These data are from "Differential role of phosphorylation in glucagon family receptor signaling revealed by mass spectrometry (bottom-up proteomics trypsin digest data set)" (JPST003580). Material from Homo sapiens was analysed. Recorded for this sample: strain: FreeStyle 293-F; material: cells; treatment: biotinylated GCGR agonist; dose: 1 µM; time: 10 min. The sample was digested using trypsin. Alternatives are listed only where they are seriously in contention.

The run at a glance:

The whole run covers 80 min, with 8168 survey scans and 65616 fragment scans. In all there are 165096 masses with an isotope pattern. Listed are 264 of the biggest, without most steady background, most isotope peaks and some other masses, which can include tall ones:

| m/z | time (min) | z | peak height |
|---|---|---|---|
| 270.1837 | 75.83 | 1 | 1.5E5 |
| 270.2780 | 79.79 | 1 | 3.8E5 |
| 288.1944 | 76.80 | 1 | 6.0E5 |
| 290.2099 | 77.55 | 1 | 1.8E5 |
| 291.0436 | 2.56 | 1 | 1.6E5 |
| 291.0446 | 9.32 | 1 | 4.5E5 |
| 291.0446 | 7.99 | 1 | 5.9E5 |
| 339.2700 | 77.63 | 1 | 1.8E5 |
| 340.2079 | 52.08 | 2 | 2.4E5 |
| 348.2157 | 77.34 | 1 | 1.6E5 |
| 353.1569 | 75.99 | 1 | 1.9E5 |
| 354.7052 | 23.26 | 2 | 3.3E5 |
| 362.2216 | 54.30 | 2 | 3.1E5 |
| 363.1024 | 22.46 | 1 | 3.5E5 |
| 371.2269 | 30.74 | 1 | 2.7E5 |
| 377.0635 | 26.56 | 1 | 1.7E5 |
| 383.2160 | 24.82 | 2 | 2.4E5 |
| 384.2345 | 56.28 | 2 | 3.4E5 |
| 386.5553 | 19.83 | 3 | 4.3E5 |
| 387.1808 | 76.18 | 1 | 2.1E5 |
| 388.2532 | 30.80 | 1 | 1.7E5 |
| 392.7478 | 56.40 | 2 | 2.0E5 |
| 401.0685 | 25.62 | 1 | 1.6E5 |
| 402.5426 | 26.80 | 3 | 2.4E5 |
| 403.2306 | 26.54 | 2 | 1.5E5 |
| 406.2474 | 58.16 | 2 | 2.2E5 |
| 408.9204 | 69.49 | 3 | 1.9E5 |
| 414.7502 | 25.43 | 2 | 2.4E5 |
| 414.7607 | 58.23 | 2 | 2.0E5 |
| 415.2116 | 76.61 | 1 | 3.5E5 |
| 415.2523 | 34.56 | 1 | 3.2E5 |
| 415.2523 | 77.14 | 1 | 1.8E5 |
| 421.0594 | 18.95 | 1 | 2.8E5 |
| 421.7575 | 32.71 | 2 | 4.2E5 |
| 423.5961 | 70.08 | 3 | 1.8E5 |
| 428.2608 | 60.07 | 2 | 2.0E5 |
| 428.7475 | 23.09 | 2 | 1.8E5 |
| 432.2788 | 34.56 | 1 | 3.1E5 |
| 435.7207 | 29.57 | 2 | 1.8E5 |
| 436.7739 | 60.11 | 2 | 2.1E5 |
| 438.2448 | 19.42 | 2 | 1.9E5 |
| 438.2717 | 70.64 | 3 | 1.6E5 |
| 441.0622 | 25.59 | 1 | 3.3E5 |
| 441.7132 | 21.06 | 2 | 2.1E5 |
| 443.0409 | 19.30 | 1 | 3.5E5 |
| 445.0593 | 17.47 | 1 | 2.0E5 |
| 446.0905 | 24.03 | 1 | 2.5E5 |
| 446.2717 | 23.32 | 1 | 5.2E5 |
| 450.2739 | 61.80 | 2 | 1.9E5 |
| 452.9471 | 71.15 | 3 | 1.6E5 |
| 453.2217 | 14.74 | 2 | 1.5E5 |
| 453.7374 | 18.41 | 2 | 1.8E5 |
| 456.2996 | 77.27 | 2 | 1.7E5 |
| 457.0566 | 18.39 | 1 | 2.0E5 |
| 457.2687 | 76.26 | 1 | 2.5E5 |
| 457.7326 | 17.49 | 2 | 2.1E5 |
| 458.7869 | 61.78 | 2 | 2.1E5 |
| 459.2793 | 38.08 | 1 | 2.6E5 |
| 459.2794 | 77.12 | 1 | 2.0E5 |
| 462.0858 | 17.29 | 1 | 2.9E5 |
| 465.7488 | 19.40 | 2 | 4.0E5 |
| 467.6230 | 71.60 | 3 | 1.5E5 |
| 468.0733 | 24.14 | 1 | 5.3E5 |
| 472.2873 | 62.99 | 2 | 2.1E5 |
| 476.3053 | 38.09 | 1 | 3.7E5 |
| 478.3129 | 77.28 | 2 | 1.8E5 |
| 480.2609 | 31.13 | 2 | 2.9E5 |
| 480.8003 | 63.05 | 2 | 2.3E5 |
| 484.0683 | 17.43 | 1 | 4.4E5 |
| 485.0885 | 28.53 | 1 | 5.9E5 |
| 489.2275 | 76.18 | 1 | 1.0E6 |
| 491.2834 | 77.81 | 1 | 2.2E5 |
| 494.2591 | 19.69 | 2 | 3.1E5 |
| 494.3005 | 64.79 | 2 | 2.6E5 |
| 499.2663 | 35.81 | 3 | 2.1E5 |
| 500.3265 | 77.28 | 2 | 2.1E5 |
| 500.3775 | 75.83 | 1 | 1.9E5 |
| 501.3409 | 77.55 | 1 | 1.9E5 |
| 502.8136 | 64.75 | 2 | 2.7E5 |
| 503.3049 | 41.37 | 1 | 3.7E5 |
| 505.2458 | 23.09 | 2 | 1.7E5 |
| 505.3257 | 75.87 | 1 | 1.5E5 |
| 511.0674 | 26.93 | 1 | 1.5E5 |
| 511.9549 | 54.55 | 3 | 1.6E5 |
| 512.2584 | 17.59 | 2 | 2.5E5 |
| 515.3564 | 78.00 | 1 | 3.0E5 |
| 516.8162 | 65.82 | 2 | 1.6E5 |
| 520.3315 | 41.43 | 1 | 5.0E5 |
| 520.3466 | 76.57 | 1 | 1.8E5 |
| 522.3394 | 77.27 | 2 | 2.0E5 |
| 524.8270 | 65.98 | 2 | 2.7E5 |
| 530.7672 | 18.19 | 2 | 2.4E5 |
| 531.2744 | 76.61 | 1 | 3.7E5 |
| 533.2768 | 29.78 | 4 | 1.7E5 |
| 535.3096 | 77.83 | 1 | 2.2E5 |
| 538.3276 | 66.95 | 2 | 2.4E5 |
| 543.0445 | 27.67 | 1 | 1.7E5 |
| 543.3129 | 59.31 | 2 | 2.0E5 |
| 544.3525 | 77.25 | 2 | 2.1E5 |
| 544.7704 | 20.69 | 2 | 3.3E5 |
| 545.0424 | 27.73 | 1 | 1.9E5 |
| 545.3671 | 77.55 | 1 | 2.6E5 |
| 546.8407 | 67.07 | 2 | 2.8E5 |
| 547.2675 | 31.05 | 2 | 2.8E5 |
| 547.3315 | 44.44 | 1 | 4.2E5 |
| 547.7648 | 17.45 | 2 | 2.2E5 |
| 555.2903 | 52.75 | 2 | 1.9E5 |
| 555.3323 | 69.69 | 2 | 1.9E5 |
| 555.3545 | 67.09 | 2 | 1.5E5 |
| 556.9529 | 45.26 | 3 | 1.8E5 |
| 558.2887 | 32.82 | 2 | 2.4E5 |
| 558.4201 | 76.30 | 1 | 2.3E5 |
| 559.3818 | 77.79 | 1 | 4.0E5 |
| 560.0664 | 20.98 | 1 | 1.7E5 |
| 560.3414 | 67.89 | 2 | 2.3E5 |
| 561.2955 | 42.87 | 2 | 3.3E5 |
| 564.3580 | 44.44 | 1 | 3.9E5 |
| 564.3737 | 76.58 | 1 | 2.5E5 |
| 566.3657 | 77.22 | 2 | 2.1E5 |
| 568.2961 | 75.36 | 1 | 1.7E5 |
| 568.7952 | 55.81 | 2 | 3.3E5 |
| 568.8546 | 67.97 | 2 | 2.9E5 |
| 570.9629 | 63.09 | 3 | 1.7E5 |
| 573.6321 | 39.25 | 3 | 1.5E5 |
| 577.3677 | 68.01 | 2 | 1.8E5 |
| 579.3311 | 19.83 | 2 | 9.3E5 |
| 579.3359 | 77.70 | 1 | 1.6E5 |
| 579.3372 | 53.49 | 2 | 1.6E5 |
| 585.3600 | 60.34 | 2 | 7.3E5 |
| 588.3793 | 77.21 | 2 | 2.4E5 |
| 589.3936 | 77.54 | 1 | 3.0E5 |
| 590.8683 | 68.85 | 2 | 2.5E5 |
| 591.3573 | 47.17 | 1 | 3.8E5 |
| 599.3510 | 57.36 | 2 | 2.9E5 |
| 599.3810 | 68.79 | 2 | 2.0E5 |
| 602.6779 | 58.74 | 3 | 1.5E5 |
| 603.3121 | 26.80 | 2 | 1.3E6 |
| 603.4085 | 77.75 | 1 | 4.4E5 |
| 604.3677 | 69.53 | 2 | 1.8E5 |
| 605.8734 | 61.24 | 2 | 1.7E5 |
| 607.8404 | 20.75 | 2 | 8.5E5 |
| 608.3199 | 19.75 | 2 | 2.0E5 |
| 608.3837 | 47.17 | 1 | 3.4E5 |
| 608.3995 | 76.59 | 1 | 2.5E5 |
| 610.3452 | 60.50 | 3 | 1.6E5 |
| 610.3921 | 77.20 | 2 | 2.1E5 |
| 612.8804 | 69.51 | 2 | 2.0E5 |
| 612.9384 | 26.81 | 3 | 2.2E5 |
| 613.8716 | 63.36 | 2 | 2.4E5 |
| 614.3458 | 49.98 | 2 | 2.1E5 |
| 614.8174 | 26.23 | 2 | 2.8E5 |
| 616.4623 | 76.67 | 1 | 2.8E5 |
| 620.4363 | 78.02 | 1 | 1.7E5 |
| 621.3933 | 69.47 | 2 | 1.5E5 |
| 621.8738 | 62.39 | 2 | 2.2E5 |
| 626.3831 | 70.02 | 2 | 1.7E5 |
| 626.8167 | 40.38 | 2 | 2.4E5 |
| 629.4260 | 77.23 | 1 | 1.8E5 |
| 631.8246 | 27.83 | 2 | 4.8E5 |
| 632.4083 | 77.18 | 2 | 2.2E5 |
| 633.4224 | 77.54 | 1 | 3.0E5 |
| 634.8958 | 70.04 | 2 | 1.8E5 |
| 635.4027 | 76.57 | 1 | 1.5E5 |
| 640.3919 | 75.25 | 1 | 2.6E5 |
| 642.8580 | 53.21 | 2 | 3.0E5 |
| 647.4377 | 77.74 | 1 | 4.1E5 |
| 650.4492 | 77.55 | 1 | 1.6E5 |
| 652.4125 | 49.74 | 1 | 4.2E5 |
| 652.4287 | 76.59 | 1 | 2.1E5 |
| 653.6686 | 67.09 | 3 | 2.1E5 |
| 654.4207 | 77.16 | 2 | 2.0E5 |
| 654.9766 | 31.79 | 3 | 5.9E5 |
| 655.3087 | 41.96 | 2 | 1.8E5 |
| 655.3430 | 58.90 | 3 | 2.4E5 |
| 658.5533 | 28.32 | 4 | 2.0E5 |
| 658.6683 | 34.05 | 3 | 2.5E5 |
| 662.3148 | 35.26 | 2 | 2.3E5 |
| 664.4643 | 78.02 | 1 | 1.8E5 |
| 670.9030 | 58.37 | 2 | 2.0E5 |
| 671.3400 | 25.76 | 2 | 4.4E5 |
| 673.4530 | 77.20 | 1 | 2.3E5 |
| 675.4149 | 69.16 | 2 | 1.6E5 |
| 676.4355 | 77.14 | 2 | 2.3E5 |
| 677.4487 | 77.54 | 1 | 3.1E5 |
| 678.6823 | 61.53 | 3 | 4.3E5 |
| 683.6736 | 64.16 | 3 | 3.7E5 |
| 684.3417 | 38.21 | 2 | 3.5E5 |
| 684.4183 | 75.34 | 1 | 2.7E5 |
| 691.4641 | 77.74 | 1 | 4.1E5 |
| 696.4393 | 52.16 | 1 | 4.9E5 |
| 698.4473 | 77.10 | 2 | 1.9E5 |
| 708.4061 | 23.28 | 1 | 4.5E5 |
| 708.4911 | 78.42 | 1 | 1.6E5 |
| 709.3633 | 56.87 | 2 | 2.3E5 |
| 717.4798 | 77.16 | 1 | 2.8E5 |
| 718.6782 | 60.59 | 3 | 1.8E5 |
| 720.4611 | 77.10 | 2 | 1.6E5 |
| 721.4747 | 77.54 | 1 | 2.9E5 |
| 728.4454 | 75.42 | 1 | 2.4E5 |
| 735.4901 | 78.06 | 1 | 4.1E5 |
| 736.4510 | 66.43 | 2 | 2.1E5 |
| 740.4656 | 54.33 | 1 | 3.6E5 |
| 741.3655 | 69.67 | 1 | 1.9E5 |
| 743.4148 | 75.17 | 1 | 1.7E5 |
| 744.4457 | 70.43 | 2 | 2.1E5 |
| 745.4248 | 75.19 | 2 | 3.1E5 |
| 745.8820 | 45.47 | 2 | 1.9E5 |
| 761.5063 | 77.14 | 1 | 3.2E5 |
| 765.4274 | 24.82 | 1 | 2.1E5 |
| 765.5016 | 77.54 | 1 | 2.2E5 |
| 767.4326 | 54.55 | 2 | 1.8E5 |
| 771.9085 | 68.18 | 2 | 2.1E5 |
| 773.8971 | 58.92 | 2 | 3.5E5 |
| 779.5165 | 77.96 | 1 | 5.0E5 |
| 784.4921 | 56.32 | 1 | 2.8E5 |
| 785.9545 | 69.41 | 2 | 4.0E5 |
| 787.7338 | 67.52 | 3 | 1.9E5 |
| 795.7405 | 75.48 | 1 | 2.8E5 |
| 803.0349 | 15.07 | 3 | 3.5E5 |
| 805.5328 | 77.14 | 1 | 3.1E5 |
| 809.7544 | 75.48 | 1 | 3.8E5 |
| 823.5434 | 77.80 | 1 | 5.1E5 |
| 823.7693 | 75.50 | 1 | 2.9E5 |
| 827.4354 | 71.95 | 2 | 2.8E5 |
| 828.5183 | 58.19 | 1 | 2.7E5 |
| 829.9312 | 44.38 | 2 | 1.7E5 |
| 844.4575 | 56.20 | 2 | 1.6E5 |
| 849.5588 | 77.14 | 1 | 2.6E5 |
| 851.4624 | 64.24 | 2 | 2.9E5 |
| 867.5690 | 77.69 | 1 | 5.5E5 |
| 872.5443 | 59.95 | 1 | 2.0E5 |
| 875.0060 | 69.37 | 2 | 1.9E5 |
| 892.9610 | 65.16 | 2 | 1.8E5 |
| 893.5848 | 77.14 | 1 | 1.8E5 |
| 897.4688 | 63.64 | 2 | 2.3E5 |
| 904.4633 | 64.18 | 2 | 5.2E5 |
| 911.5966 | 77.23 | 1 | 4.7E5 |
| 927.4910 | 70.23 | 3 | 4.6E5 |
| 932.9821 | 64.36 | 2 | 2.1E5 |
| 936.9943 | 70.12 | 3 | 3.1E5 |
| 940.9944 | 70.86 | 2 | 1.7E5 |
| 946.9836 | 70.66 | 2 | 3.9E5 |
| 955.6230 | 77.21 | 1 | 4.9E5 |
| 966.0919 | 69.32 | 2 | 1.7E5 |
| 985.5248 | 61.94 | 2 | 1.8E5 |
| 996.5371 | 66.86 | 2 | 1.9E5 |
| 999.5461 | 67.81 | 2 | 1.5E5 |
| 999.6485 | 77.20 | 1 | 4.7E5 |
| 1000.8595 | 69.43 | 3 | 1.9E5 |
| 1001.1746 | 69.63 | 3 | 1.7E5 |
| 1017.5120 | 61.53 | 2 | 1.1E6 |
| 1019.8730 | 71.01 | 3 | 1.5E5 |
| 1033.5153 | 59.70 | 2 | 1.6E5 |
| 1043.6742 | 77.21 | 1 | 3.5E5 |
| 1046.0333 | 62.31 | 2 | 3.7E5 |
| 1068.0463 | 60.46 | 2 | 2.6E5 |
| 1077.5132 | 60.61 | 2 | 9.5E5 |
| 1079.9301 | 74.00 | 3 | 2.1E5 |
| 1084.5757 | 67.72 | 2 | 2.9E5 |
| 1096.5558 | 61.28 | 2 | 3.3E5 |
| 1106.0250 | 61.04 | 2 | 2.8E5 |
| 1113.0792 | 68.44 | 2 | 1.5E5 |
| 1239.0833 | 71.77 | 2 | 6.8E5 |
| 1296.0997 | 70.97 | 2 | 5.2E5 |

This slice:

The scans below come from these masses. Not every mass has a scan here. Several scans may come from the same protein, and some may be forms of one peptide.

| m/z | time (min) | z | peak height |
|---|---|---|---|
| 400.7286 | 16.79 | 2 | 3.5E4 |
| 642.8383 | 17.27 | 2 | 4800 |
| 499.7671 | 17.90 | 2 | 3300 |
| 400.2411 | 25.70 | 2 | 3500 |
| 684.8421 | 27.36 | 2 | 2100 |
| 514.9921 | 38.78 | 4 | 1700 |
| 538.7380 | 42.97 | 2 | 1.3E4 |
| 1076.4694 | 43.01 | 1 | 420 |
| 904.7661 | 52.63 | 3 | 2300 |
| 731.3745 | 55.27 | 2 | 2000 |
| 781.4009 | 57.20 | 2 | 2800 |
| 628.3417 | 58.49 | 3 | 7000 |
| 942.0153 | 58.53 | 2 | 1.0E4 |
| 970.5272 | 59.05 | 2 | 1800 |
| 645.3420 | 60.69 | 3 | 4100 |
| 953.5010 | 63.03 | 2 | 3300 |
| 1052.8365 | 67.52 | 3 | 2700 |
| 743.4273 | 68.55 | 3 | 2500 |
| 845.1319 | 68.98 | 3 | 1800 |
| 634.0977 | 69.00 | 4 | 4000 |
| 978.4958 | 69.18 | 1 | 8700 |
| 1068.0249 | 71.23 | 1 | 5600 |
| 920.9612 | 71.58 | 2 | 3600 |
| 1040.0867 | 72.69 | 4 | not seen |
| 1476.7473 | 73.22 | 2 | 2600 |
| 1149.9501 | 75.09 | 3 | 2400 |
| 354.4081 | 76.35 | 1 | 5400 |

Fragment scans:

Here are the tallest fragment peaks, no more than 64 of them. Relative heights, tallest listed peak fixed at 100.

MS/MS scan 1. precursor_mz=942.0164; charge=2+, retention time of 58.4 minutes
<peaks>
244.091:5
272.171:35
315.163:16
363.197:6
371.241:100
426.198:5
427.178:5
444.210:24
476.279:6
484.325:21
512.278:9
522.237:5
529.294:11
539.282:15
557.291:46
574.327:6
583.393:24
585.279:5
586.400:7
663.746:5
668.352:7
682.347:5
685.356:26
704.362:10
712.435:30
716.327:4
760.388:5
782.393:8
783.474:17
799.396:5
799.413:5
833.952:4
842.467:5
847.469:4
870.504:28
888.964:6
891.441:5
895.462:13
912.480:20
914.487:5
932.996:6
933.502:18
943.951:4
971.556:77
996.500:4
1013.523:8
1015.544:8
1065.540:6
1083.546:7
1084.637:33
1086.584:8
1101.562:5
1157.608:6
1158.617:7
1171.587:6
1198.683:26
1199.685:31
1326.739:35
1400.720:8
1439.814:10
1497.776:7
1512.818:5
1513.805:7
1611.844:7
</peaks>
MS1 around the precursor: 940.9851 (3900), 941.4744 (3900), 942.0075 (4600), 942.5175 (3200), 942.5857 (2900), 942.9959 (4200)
Leading candidate: TVNELQNLTSAEVIVPR
Estimated confidence: 0.99
Peak annotations: 272.171: y2; 371.241: y3; 484.325: y4; 583.393: y5; 712.435: y6; 783.474: y7; 870.504: y8; 971.556: y9; 1084.637: y10; 1198.683: y11; 1326.739: y12; 1439.814: y13; 315.163: b3; 444.210: b4; 557.291: b5; 685.356: b6; 799.396: b7; 912.480: b8; 1013.523: b9; 1171.587: b11; 1611.844: b15; 426.198: b4-H2O; 427.178: b4-NH3; 539.282: b5-H2O; 895.462: b8-NH3; 996.500: b9-NH3; 1083.546: b10-NH3; 933.502: precursor-NH3^2; 244.091: internal NE; 1199.685: y11 isotope

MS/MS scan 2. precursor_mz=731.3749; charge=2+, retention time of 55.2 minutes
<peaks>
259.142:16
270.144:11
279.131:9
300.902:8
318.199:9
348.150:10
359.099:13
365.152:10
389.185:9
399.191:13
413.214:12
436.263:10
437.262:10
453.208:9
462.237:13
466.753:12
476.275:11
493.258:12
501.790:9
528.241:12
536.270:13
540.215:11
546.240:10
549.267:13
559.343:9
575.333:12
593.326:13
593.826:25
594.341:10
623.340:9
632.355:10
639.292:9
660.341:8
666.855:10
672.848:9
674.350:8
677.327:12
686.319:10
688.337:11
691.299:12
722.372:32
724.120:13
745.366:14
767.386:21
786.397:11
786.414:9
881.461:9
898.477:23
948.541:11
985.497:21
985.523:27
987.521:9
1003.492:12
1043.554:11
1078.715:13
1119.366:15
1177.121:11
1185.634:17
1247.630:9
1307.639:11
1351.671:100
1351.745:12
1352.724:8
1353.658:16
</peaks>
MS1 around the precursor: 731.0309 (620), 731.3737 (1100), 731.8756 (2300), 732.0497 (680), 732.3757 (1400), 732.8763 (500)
Leading candidate: EFSLSIVHSWEK
Estimated confidence: 0.99
Peak annotations: 462.237: y3; 549.267: y4; 686.319: y5; 898.477: y7; 985.523: y8; 493.258: y8^2; 1185.634: y10; 593.326: y10^2; 666.855: y11^2; 767.386: y6-H2O; 881.461: y7-NH3; 722.372: precursor-H2O^2

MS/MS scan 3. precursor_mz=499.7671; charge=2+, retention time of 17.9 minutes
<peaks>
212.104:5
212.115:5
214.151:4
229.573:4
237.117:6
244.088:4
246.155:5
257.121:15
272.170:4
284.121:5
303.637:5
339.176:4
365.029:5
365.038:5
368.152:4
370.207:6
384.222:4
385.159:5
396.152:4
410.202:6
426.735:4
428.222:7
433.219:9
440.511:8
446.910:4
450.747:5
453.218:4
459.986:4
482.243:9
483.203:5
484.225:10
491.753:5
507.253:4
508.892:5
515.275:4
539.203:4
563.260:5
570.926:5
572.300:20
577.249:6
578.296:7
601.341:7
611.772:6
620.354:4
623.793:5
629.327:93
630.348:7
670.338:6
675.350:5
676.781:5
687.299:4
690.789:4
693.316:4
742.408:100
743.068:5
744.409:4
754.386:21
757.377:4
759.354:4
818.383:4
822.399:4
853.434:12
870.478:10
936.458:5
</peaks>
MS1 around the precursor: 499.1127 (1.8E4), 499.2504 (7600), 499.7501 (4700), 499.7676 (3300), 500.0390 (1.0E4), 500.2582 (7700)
Leading candidate: QAGLNKDPR
Estimated confidence: 0.45
Peak annotations: 272.170: y2; 629.327: y5; 742.408: y6; 870.478: y8; 257.121: b3; 370.207: b4; 853.434: y8-NH3; 426.735: y8-H2O^2

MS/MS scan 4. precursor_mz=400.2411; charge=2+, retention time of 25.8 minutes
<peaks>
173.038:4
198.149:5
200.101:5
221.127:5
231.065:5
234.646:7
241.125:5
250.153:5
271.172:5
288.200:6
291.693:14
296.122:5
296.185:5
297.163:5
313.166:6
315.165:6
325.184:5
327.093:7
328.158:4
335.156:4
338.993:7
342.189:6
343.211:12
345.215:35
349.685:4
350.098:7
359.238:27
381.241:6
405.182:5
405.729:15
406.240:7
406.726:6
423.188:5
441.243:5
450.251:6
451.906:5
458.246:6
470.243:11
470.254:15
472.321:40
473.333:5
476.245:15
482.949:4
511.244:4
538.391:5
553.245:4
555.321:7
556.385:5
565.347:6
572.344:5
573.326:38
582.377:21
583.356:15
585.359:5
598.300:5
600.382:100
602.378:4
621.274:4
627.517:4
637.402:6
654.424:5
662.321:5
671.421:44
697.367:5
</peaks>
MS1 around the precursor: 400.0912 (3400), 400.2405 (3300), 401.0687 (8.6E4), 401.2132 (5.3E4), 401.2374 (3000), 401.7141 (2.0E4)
Leading candidate: [Carbamidomethyl]-AAQLAIR
Estimated confidence: 0.85
Peak annotations: 288.200: y2; 359.238: y3; 472.321: y4; 600.382: y5; 671.421: y6; 200.101: b2; 328.158: b3; 441.243: b4; 271.172: y2-NH3; 583.356: y5-NH3

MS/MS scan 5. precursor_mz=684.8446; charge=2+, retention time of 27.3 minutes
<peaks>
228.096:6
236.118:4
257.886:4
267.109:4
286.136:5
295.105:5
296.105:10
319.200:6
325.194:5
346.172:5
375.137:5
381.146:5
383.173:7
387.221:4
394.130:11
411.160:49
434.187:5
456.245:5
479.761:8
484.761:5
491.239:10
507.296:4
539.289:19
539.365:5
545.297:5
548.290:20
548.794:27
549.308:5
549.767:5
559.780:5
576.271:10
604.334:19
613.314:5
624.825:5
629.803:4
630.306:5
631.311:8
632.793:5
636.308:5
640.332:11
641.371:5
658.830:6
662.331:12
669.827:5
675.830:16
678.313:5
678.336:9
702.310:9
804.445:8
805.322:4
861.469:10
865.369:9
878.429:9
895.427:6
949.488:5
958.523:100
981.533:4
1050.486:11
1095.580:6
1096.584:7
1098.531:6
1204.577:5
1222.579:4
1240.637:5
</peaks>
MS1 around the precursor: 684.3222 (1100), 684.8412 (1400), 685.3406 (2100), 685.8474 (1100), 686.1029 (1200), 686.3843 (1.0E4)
Leading candidate: [Carbamidomethyl]-SEHPGLSIGDTAK
Estimated confidence: 0.70
Peak annotations: 319.200: y3; 491.239: y5; 604.334: y6; 804.445: y8; 861.469: y9; 958.523: y10; 479.761: y10^2; 1095.580: y11; 548.290: y11^2; 411.160: b3; 678.313: b6; 383.173: b7^2; 878.429: b8; 1050.486: b10; 576.271: b11^2; 1222.579: b12; 539.289: y11-H2O^2; 1204.577: b12-H2O; 675.830: precursor-H2O^2; 267.109: internal EH; 1096.584: y11 isotope

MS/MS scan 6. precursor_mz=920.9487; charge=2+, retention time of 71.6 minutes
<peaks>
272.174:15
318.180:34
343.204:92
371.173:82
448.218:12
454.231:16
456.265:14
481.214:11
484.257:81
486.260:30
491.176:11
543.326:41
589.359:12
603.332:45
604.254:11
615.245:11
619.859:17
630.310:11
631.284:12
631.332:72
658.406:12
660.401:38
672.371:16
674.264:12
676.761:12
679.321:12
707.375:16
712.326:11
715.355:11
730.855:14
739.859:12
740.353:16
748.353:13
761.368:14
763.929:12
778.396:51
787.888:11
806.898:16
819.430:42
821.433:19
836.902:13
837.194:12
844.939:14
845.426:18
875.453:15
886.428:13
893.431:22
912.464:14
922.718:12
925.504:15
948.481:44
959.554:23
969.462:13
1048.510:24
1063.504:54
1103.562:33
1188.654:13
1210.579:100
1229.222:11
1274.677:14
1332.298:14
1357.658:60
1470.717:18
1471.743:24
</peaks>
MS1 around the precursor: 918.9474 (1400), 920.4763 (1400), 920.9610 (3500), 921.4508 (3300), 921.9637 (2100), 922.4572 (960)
Leading candidate: PC[Carbamidomethyl]ILFFDEFESIAPR
Estimated confidence: 0.99
Peak annotations: 272.174: y2; 343.204: y3; 543.326: y5; 672.371: y6; 819.430: y7; 948.481: y8; 1063.504: y9; 1210.579: y10; 1357.658: y11; 679.321: y11^2; 1470.717: y12; 371.173: b3; 484.257: b4; 631.332: b5; 778.396: b6; 893.431: b7; 456.265: a4; 603.332: a5

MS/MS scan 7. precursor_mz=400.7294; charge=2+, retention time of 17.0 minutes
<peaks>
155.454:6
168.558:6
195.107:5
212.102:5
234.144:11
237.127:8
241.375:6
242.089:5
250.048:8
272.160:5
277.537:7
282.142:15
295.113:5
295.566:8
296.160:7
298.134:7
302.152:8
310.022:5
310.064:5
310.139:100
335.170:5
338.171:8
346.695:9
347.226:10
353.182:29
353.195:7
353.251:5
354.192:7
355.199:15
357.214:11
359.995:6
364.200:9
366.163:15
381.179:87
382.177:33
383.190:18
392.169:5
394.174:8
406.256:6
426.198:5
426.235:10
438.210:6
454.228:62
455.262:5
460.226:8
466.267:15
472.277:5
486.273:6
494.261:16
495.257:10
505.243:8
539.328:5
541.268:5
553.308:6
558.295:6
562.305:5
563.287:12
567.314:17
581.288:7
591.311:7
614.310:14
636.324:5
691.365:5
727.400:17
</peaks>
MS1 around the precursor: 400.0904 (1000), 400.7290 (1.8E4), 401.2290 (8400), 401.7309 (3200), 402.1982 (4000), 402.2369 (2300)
Leading candidate: unassigned

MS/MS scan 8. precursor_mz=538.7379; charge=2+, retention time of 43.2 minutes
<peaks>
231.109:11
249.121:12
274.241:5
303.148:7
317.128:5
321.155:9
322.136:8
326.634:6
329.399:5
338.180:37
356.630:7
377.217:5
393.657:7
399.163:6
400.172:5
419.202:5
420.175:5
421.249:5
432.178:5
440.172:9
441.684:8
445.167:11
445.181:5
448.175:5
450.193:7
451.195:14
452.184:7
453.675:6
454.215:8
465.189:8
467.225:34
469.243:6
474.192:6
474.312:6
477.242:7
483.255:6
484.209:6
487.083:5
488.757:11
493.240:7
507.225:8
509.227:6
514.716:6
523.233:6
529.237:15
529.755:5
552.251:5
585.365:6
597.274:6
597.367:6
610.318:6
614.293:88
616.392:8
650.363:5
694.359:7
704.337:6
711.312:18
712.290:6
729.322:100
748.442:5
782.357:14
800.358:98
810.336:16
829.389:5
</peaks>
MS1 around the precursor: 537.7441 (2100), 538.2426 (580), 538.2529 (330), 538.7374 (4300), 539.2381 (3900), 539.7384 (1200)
Leading candidate: EFADFEYR
Estimated confidence: 0.99
Peak annotations: 338.180: y2; 467.225: y3; 614.293: y4; 729.322: y5; 800.358: y6; 321.155: y2-NH3; 711.312: y5-H2O; 712.290: y5-NH3; 249.121: a2

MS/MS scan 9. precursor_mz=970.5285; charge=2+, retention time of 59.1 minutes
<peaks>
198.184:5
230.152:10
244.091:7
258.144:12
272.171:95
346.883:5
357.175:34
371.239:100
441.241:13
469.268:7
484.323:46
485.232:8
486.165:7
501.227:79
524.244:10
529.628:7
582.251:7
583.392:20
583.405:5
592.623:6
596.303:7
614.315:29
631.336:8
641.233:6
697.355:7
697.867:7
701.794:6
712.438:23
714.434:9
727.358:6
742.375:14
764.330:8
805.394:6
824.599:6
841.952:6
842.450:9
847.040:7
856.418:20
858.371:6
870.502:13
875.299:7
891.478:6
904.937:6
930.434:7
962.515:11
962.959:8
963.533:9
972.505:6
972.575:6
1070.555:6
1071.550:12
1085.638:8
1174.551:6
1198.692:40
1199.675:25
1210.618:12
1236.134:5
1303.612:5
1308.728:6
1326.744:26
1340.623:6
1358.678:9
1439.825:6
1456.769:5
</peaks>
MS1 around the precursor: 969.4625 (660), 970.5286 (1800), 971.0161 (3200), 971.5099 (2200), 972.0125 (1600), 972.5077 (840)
Compared with scan 1, this peptide measures about 57.02 Da heavier. Shared peaks include scan 1's y3, y4, y5, y6, y8, y11, y12 and y13. Shifted by that mass: that scan's b4 to 501.227, b5 to 614.315, b6 to 742.375, b7 to 856.418, b9 to 1070.555.
Leading candidate: [Carbamidomethyl]-TVNELQNLTSAEVIVPR
Estimated confidence: 0.85
Peak annotations: 272.171: y2; 371.239: y3; 484.323: y4; 583.392: y5; 712.438: y6; 870.502: y8; 1198.692: y11; 1326.744: y12; 1439.825: y13; 841.952: y15^2; 891.478: y16^2; 258.144: b2; 501.227: b4; 614.315: b5; 742.375: b6; 856.418: b7; 1070.555: b9; 1308.728: y12-H2O; 596.303: b5-H2O; 1210.618: b11-H2O; 1340.623: b12-NH3; 230.152: a2; 244.091: internal NE; 357.175: internal NEL; 485.232: internal NELQ; 842.450: y15^2 isotope

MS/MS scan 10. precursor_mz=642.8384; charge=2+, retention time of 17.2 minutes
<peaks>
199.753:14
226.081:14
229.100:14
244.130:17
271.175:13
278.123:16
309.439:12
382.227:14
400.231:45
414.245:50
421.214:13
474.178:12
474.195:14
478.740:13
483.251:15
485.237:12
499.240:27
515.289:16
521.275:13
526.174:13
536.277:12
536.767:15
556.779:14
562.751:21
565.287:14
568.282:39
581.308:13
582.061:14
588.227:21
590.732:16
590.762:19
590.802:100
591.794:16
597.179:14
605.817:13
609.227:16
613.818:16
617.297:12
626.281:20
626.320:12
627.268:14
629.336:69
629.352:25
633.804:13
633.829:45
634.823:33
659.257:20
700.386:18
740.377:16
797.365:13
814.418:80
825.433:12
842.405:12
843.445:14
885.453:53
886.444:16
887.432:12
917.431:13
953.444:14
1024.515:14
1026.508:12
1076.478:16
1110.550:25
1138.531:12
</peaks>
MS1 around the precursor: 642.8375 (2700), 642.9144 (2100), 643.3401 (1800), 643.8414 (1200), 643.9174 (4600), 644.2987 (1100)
Leading candidate: [Carbamidomethyl]-VSRPENEQLR
Estimated confidence: 0.65
Peak annotations: 885.453: y7; 521.275: y8^2; 244.130: b2; 400.231: b3; 626.320: b5; 740.377: b6; 499.240: b8^2; 1110.550: b9; 271.175: y2-NH3; 1024.515: y8-NH3; 382.227: b3-H2O; 633.829: precursor-H2O^2; 485.237: internal NEQL

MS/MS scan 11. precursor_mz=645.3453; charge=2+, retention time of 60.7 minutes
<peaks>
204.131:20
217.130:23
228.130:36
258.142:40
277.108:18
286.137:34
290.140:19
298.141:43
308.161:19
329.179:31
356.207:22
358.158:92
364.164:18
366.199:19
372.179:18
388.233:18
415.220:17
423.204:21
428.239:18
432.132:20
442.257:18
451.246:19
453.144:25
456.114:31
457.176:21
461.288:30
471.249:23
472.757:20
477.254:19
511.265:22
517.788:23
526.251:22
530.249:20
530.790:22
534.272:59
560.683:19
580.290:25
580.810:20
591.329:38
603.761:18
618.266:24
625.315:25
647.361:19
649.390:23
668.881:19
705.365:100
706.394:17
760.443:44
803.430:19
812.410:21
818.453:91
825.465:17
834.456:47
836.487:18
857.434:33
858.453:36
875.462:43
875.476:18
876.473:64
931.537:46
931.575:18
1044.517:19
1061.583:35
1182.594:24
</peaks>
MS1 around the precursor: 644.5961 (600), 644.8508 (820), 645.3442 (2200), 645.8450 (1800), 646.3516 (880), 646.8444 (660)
Leading candidate: VEEILNMLTAR selected as M+1
Estimated confidence: 0.45
Peak annotations: 591.329: y5; 705.365: y6; 818.453: y7; 931.537: y8; 530.790: y9^2; 358.158: b3; 471.249: b4

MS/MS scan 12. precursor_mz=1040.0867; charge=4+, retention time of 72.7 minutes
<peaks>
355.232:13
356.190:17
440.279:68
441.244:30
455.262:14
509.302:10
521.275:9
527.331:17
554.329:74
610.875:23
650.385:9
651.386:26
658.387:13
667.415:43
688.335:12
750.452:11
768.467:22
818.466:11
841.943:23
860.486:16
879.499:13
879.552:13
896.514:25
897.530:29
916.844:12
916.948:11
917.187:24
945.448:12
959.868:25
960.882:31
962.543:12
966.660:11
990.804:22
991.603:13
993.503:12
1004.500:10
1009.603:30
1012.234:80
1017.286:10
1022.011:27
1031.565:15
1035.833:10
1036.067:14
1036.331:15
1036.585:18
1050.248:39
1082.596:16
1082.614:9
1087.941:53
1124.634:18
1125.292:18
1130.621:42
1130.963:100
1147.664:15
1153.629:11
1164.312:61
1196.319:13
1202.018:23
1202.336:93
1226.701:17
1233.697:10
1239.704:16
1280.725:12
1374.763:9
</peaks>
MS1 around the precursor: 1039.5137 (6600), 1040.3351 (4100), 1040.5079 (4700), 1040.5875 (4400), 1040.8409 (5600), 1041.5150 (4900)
Leading candidate: VVNQLLTQLDGVEGLQGVYVLAATSRPDLIDPALLRPGR
Estimated confidence: 0.90
Peak annotations: 879.552: y8; 440.279: y8^2; 610.875: y11^2; 1147.664: y21^2; 1374.763: y26^2; 916.844: y26^3; 959.868: y27^3; 1050.248: y30^3; 1087.941: y31^3; 1130.621: y32^3; 1164.312: y33^3; 1202.018: y34^3; 1239.704: y35^3; 441.244: b4; 554.329: b5; 667.415: b6; 768.467: b7; 896.514: b8; 1009.603: b9; 1124.634: b10; 1280.725: b12; 650.385: b6-NH3; 750.452: b7-H2O; 879.499: b8-NH3; 991.603: b9-H2O; 1035.833: precursor-NH3^4; 355.232: internal QLL; 356.190: internal NQL; 455.262: internal VNQL; 1130.963: y32^3 isotope

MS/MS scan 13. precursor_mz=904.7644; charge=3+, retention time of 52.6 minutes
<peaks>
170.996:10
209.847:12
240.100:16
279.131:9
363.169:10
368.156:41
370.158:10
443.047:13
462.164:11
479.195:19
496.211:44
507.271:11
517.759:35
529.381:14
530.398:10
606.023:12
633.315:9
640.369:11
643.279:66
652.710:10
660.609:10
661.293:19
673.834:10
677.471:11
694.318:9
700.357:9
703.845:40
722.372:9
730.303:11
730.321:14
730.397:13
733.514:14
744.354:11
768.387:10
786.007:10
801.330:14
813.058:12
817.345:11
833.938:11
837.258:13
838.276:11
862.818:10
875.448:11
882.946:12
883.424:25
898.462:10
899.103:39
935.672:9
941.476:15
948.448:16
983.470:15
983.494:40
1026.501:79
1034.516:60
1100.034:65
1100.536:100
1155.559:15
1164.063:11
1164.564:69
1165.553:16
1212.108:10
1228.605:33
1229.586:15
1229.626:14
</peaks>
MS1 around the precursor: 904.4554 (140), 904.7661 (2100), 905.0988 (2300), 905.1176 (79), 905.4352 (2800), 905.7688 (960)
Leading candidate: Q[Deamidated]QQQFSSLDDKPQFPGASAEFIDK
Estimated confidence: 0.85
Peak annotations: 722.372: y6; 1034.516: y10; 517.759: y10^2; 703.845: y13^2; 1026.501: y19^2; 1100.034: y20^2; 1164.063: y21^2; 661.293: b5; 948.448: b8; 1164.564: y11-NH3; 1155.559: y21-NH3^2; 240.100: b2-H2O; 368.156: b3-H2O; 496.211: b4-H2O; 643.279: b5-H2O; 730.321: b6-H2O; 817.345: b7-H2O; 363.169: internal QFS; 1100.536: y20^2 isotope

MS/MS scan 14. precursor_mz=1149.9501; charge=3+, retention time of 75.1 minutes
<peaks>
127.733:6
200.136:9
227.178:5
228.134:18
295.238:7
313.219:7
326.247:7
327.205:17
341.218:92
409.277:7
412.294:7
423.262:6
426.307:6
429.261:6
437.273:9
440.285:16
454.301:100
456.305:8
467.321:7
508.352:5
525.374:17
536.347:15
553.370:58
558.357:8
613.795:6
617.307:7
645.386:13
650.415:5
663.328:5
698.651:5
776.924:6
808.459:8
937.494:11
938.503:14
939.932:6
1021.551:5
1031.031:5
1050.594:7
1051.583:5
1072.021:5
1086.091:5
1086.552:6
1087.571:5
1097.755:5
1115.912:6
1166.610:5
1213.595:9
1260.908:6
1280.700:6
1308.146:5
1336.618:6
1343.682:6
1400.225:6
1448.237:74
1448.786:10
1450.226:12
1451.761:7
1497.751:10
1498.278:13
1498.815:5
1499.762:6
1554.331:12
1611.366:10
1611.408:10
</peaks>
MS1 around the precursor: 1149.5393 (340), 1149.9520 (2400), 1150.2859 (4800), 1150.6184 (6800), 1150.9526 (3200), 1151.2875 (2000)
Leading candidate: NILLVPIAFTSDHIETLYELDIEYSQVLAK
Estimated confidence: 0.90
Peak annotations: 558.357: y5; 645.386: y6; 808.459: y7; 937.494: y8; 1050.594: y9; 1448.237: y25^2; 1497.751: y26^2; 1554.331: y27^2; 228.134: b2; 341.218: b3; 454.301: b4; 553.370: b5; 650.415: b6; 412.294: y4-H2O; 437.273: b4-NH3; 536.347: b5-NH3; 200.136: a2; 313.219: a3; 426.307: a4; 525.374: a5

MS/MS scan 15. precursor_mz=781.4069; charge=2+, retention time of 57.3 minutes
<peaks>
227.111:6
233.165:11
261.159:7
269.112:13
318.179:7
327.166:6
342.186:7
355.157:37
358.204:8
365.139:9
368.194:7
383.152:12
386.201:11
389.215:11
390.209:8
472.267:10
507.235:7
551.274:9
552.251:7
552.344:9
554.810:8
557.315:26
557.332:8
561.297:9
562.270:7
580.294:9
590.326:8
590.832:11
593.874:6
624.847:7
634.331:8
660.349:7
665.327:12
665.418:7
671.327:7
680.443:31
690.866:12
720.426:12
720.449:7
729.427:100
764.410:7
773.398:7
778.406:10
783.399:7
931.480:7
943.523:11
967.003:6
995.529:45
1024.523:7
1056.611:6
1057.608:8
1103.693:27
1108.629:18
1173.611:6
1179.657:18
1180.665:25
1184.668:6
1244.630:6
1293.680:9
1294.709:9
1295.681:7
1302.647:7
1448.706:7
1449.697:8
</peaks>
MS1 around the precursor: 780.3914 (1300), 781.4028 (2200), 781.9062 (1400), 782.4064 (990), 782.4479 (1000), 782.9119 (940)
Leading candidate: LFGAVEHLQLANSY
Estimated confidence: 0.99
Peak annotations: 269.112: y2; 383.152: y3; 1173.611: y10; 1244.630: y11; 1448.706: y13; 261.159: b2; 318.179: b3; 389.215: b4; 995.529: b9; 1108.629: b10; 554.810: b10^2; 1179.657: b11; 590.326: b11^2; 1293.680: b12; 690.866: b13^2; 365.139: y3-H2O; 233.165: a2; 386.201: internal LANS; 590.832: b11^2 isotope; 1180.665: b11 isotope; 1449.697: y13 isotope

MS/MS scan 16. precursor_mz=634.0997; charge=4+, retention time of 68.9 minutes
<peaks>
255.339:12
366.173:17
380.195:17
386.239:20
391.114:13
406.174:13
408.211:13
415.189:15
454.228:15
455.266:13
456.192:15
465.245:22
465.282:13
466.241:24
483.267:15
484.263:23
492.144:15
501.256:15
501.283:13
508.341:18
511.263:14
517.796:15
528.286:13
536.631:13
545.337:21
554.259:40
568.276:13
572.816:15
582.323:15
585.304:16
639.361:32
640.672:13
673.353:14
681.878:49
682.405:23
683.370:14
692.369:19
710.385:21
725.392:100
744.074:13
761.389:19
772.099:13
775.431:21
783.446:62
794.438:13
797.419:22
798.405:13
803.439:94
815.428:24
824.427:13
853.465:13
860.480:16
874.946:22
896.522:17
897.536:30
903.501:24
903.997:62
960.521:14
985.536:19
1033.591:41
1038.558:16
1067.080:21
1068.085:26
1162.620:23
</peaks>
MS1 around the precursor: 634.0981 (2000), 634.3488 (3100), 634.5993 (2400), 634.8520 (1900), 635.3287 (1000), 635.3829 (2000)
Leading candidate: LSSLGGVNSLGVSSLEHITHSLLGR
Estimated confidence: 0.99
Peak annotations: 545.337: y5; 682.405: y6; 783.446: y7; 896.522: y8; 1033.591: y9; 1162.620: y10; 681.878: y12^2; 725.392: y13^2; 803.439: y15^2; 903.501: y17^2; 960.521: y18^2; 640.672: y18^3; 1067.080: y21^2; 815.428: b9; 985.536: b11; 1038.558: b21^2; 572.816: y10-H2O^2; 673.353: y12-NH3^2; 794.438: y15-H2O^2; 710.385: b8-H2O; 797.419: b9-H2O; 798.405: b9-NH3; 380.195: internal LEH

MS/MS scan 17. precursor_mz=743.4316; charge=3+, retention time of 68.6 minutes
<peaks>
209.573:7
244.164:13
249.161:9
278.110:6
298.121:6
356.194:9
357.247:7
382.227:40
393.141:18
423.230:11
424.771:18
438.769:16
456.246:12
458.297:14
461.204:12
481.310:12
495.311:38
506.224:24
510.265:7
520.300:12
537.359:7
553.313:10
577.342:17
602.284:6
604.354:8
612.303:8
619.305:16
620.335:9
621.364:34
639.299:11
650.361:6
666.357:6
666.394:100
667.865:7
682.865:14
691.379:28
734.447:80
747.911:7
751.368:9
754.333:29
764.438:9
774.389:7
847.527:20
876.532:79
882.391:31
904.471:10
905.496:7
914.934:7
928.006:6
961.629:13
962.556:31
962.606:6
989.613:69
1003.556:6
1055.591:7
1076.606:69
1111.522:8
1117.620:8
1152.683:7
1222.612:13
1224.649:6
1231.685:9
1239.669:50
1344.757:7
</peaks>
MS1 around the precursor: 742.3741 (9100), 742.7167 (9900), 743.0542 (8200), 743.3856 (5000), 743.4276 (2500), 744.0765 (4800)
Leading candidate: LGRPLEPILYNDILYTLPK
Estimated confidence: 0.99
Peak annotations: 244.164: y2; 357.247: y3; 458.297: y4; 621.364: y5; 734.447: y6; 847.527: y7; 962.556: y8; 1076.606: y9; 1239.669: y10; 620.335: y10^2; 537.359: b5; 666.394: b6; 382.227: b7^2; 876.532: b8; 438.769: b8^2; 989.613: b9; 495.311: b9^2; 1152.683: b10; 691.379: b12^2; 747.911: b13^2; 667.865: y11-H2O^2; 682.865: b12-NH3^2; 928.006: b16-NH3^2; 393.141: internal YND; 456.246: internal NDIL; 506.224: internal LYND
Probably mixed in: IYLTADNLVLNLQDESFTR (3+, m/z 742.38): 510.265: y4; 754.333: y6; 882.391: y7; 1222.612: y10

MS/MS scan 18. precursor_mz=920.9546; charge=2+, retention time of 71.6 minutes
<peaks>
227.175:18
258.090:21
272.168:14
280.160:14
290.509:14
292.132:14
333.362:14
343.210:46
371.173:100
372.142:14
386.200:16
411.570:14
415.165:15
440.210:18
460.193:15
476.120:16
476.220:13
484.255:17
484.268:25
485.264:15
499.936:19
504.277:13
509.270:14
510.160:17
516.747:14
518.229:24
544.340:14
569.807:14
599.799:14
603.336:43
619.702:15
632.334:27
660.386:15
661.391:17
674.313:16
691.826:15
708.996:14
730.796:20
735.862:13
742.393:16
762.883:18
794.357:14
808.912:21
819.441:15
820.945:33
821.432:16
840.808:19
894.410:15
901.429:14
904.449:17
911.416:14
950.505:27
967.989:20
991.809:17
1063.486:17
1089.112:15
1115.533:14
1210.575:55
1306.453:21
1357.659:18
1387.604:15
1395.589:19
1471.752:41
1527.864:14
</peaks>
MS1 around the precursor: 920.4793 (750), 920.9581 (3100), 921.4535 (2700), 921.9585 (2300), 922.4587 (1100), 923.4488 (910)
Same precursor as scan 6 and at about the same time. Recurring here: scan 6's b3, b4, y2, y3, y7, y9, y10 and y11.
Leading candidate: PC[Carbamidomethyl]ILFFDEFESIAPR
Estimated confidence: 0.99
Peak annotations: 272.168: y2; 343.210: y3; 819.441: y7; 1063.486: y9; 1210.575: y10; 1357.659: y11; 735.862: y12^2; 258.090: b2; 371.173: b3; 484.255: b4

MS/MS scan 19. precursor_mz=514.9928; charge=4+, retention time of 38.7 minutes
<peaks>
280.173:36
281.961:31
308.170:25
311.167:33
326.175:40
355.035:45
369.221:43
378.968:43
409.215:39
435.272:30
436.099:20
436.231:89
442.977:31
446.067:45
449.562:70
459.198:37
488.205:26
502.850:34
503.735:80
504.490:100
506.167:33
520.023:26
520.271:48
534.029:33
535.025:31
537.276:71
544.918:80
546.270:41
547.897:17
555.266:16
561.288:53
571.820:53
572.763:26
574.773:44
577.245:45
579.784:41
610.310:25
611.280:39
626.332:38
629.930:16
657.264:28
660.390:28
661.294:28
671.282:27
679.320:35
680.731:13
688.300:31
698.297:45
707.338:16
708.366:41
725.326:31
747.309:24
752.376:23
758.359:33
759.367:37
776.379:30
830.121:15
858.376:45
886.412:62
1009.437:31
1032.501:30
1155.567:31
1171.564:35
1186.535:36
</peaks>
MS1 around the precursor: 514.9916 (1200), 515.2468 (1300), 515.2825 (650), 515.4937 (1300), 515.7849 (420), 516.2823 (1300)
Leading candidate: [Carbamidomethyl]-HLQTYGEHYPLDHFDK
Estimated confidence: 0.45
Not ruled out: H[Carbamidomethyl]LQTYGEHYPLDHFDK (0.25)
The fragments leave the site open.
Peak annotations (top candidate): 409.215: y3; 546.270: y4; 661.294: y5; 1171.564: y9; 679.320: y11^2; 308.170: b2; 436.231: b3; 537.276: b4; 886.412: b7; 1186.535: b9; 503.735: b8-NH3^2; 280.173: a2; 326.175: internal PLD; 725.326: internal PLDHFD

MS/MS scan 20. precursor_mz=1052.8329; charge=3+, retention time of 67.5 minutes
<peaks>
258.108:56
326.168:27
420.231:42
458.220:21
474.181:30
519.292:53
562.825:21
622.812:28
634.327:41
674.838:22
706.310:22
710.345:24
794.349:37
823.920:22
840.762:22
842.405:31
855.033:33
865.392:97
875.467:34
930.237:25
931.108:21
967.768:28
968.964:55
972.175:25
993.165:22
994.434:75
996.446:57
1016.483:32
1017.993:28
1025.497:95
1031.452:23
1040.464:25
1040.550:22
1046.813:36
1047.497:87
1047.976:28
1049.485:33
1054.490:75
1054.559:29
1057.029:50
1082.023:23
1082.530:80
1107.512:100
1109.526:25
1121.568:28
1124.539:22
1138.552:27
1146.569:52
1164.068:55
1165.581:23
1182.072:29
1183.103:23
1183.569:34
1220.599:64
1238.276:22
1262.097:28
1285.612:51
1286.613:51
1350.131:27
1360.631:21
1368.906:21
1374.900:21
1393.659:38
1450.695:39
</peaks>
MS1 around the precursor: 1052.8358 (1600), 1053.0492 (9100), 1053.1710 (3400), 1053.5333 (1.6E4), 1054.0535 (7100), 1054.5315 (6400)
Leading candidate: GAEISEENSEGGLHVDLAQIIEAC[Carbamidomethyl]DVC[Carbamidomethyl]LK
Estimated confidence: 0.99
Peak annotations: 420.231: y3; 519.292: y4; 634.327: y5; 794.349: y6; 865.392: y7; 994.434: y8; 1107.512: y9; 1220.599: y10; 674.838: y11^2; 710.345: y12^2; 1164.068: y21^2; 1285.612: y23^2; 1350.131: y24^2; 1393.659: y25^2; 258.108: b3; 458.220: b5; 968.964: b19^2; 1025.497: b20^2; 1082.023: b21^2; 1146.569: b22^2; 1182.072: b23^2; 1262.097: b24^2; 1016.483: b20-H2O^2; 1360.631: b26-NH3^2; 1046.813: precursor-H2O^3

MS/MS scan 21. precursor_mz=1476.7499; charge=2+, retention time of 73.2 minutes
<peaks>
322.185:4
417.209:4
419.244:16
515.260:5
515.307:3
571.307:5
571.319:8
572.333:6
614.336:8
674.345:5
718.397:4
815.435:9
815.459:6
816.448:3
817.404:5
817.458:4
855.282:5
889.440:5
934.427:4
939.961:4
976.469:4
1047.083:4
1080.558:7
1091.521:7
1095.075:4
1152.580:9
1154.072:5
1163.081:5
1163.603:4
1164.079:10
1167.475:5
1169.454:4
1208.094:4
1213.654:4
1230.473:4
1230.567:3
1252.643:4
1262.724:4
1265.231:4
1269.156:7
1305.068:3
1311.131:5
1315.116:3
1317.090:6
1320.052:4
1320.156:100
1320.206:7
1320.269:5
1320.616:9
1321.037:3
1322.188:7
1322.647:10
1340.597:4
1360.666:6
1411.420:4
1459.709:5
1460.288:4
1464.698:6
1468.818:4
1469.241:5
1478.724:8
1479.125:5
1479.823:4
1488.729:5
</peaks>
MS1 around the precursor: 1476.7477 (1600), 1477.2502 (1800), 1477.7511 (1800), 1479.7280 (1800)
Leading candidate: [Carbamidomethyl]-VPYPVFESNPEFLYVEGLPEGIPFR
Estimated confidence: 0.40
Peak annotations: 322.185: y2; 419.244: y3; 815.435: y7; 1213.654: y11; 417.209: b3; 889.440: b7; 976.469: b8

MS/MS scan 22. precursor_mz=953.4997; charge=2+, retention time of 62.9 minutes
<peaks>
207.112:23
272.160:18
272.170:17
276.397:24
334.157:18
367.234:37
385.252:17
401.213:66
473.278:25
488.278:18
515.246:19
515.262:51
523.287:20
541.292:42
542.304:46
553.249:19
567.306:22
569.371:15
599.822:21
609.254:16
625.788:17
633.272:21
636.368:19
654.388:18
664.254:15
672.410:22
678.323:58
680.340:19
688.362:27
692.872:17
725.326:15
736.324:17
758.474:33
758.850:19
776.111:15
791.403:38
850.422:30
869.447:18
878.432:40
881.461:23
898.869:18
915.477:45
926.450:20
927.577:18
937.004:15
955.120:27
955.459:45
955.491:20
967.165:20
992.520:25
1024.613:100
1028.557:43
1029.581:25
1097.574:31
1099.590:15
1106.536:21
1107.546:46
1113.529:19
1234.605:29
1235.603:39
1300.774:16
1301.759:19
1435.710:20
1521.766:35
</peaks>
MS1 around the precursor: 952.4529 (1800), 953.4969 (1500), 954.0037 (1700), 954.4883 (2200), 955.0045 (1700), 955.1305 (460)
Leading candidate: [Carbamidomethyl]-ITISSLQDLSIYNPER
Estimated confidence: 0.70
Peak annotations: 401.213: y3; 515.262: y4; 678.323: y5; 791.403: y6; 878.432: y7; 1106.536: y9; 1234.605: y10; 1521.766: y13; 272.160: b2; 915.477: b8; 1028.557: b9; 367.234: b3-H2O; 541.292: b5-H2O; 654.388: b6-H2O; 1097.574: b10-H2O; 1235.603: y10 isotope

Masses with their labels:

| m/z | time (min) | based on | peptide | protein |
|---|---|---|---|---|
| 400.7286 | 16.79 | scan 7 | not assigned | - |
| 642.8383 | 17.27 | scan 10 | [Carbamidomethyl]-VSRPENEQLR (uncertain) | LSM14A, if the peptide is right |
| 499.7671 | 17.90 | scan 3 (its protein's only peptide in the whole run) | QAGLNKDPR (only a guess) | ARHGEF37, if the peptide is right (rests on one peptide) |
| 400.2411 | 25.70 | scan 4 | [Carbamidomethyl]-AAQLAIR | RPL32 |
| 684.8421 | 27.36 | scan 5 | [Carbamidomethyl]-SEHPGLSIGDTAK (uncertain) | HMGB2, if the peptide is right |
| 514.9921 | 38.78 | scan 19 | [Carbamidomethyl]-HLQTYGEHYPLDHFDK (only a guess) | BCKDHA, if the peptide is right |
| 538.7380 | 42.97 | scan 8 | EFADFEYR | LSM14A |
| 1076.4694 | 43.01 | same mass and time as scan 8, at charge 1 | EFADFEYR | LSM14A |
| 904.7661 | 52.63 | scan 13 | Q[Deamidated]QQQFSSLDDKPQFPGASAEFIDK | BCKDHA |
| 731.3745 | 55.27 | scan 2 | EFSLSIVHSWEK | PEX1 |
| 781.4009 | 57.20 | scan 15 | LFGAVEHLQLANSY | LMF2 |
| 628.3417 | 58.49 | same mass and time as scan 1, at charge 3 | TVNELQNLTSAEVIVPR | IGF2BP2 |
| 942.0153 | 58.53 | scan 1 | TVNELQNLTSAEVIVPR | IGF2BP2 |
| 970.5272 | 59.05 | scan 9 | [Carbamidomethyl]-TVNELQNLTSAEVIVPR | IGF2BP2 |
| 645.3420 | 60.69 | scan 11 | VEEILNMLTAR selected as M+1 (only a guess) | FOCAD, if the peptide is right |
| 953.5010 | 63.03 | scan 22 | [Carbamidomethyl]-ITISSLQDLSIYNPER (uncertain) | IGF2BP2, if the peptide is right |
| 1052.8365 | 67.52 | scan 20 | GAEISEENSEGGLHVDLAQIIEAC[Carbamidomethyl]DVC[Carbamidomethyl]LK | EIF3M |
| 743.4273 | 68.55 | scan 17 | LGRPLEPILYNDILYTLPK | FOCAD |
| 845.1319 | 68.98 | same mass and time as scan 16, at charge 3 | LSSLGGVNSLGVSSLEHITHSLLGR | PEX1 |
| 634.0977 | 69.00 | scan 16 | LSSLGGVNSLGVSSLEHITHSLLGR | PEX1 |
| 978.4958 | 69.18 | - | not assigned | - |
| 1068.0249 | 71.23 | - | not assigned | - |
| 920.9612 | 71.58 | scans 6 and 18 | PC[Carbamidomethyl]ILFFDEFESIAPR | PEX1 |
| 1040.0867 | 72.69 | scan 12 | VVNQLLTQLDGVEGLQGVYVLAATSRPDLIDPALLRPGR | PEX1 |
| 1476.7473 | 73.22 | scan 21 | [Carbamidomethyl]-VPYPVFESNPEFLYVEGLPEGIPFR (only a guess) | GTF2I, if the peptide is right |
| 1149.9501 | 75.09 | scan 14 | NILLVPIAFTSDHIETLYELDIEYSQVLAK | FECH |
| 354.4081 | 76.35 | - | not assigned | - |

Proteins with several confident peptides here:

- Scans 2, 6, 12, 16 and 18: 4 peptides of Peroxisomal ATPase PEX1 (PEX1, O43933). These scans cover residues 498-509, 553-577, 934-948 and 960-998 of its 1283 residues.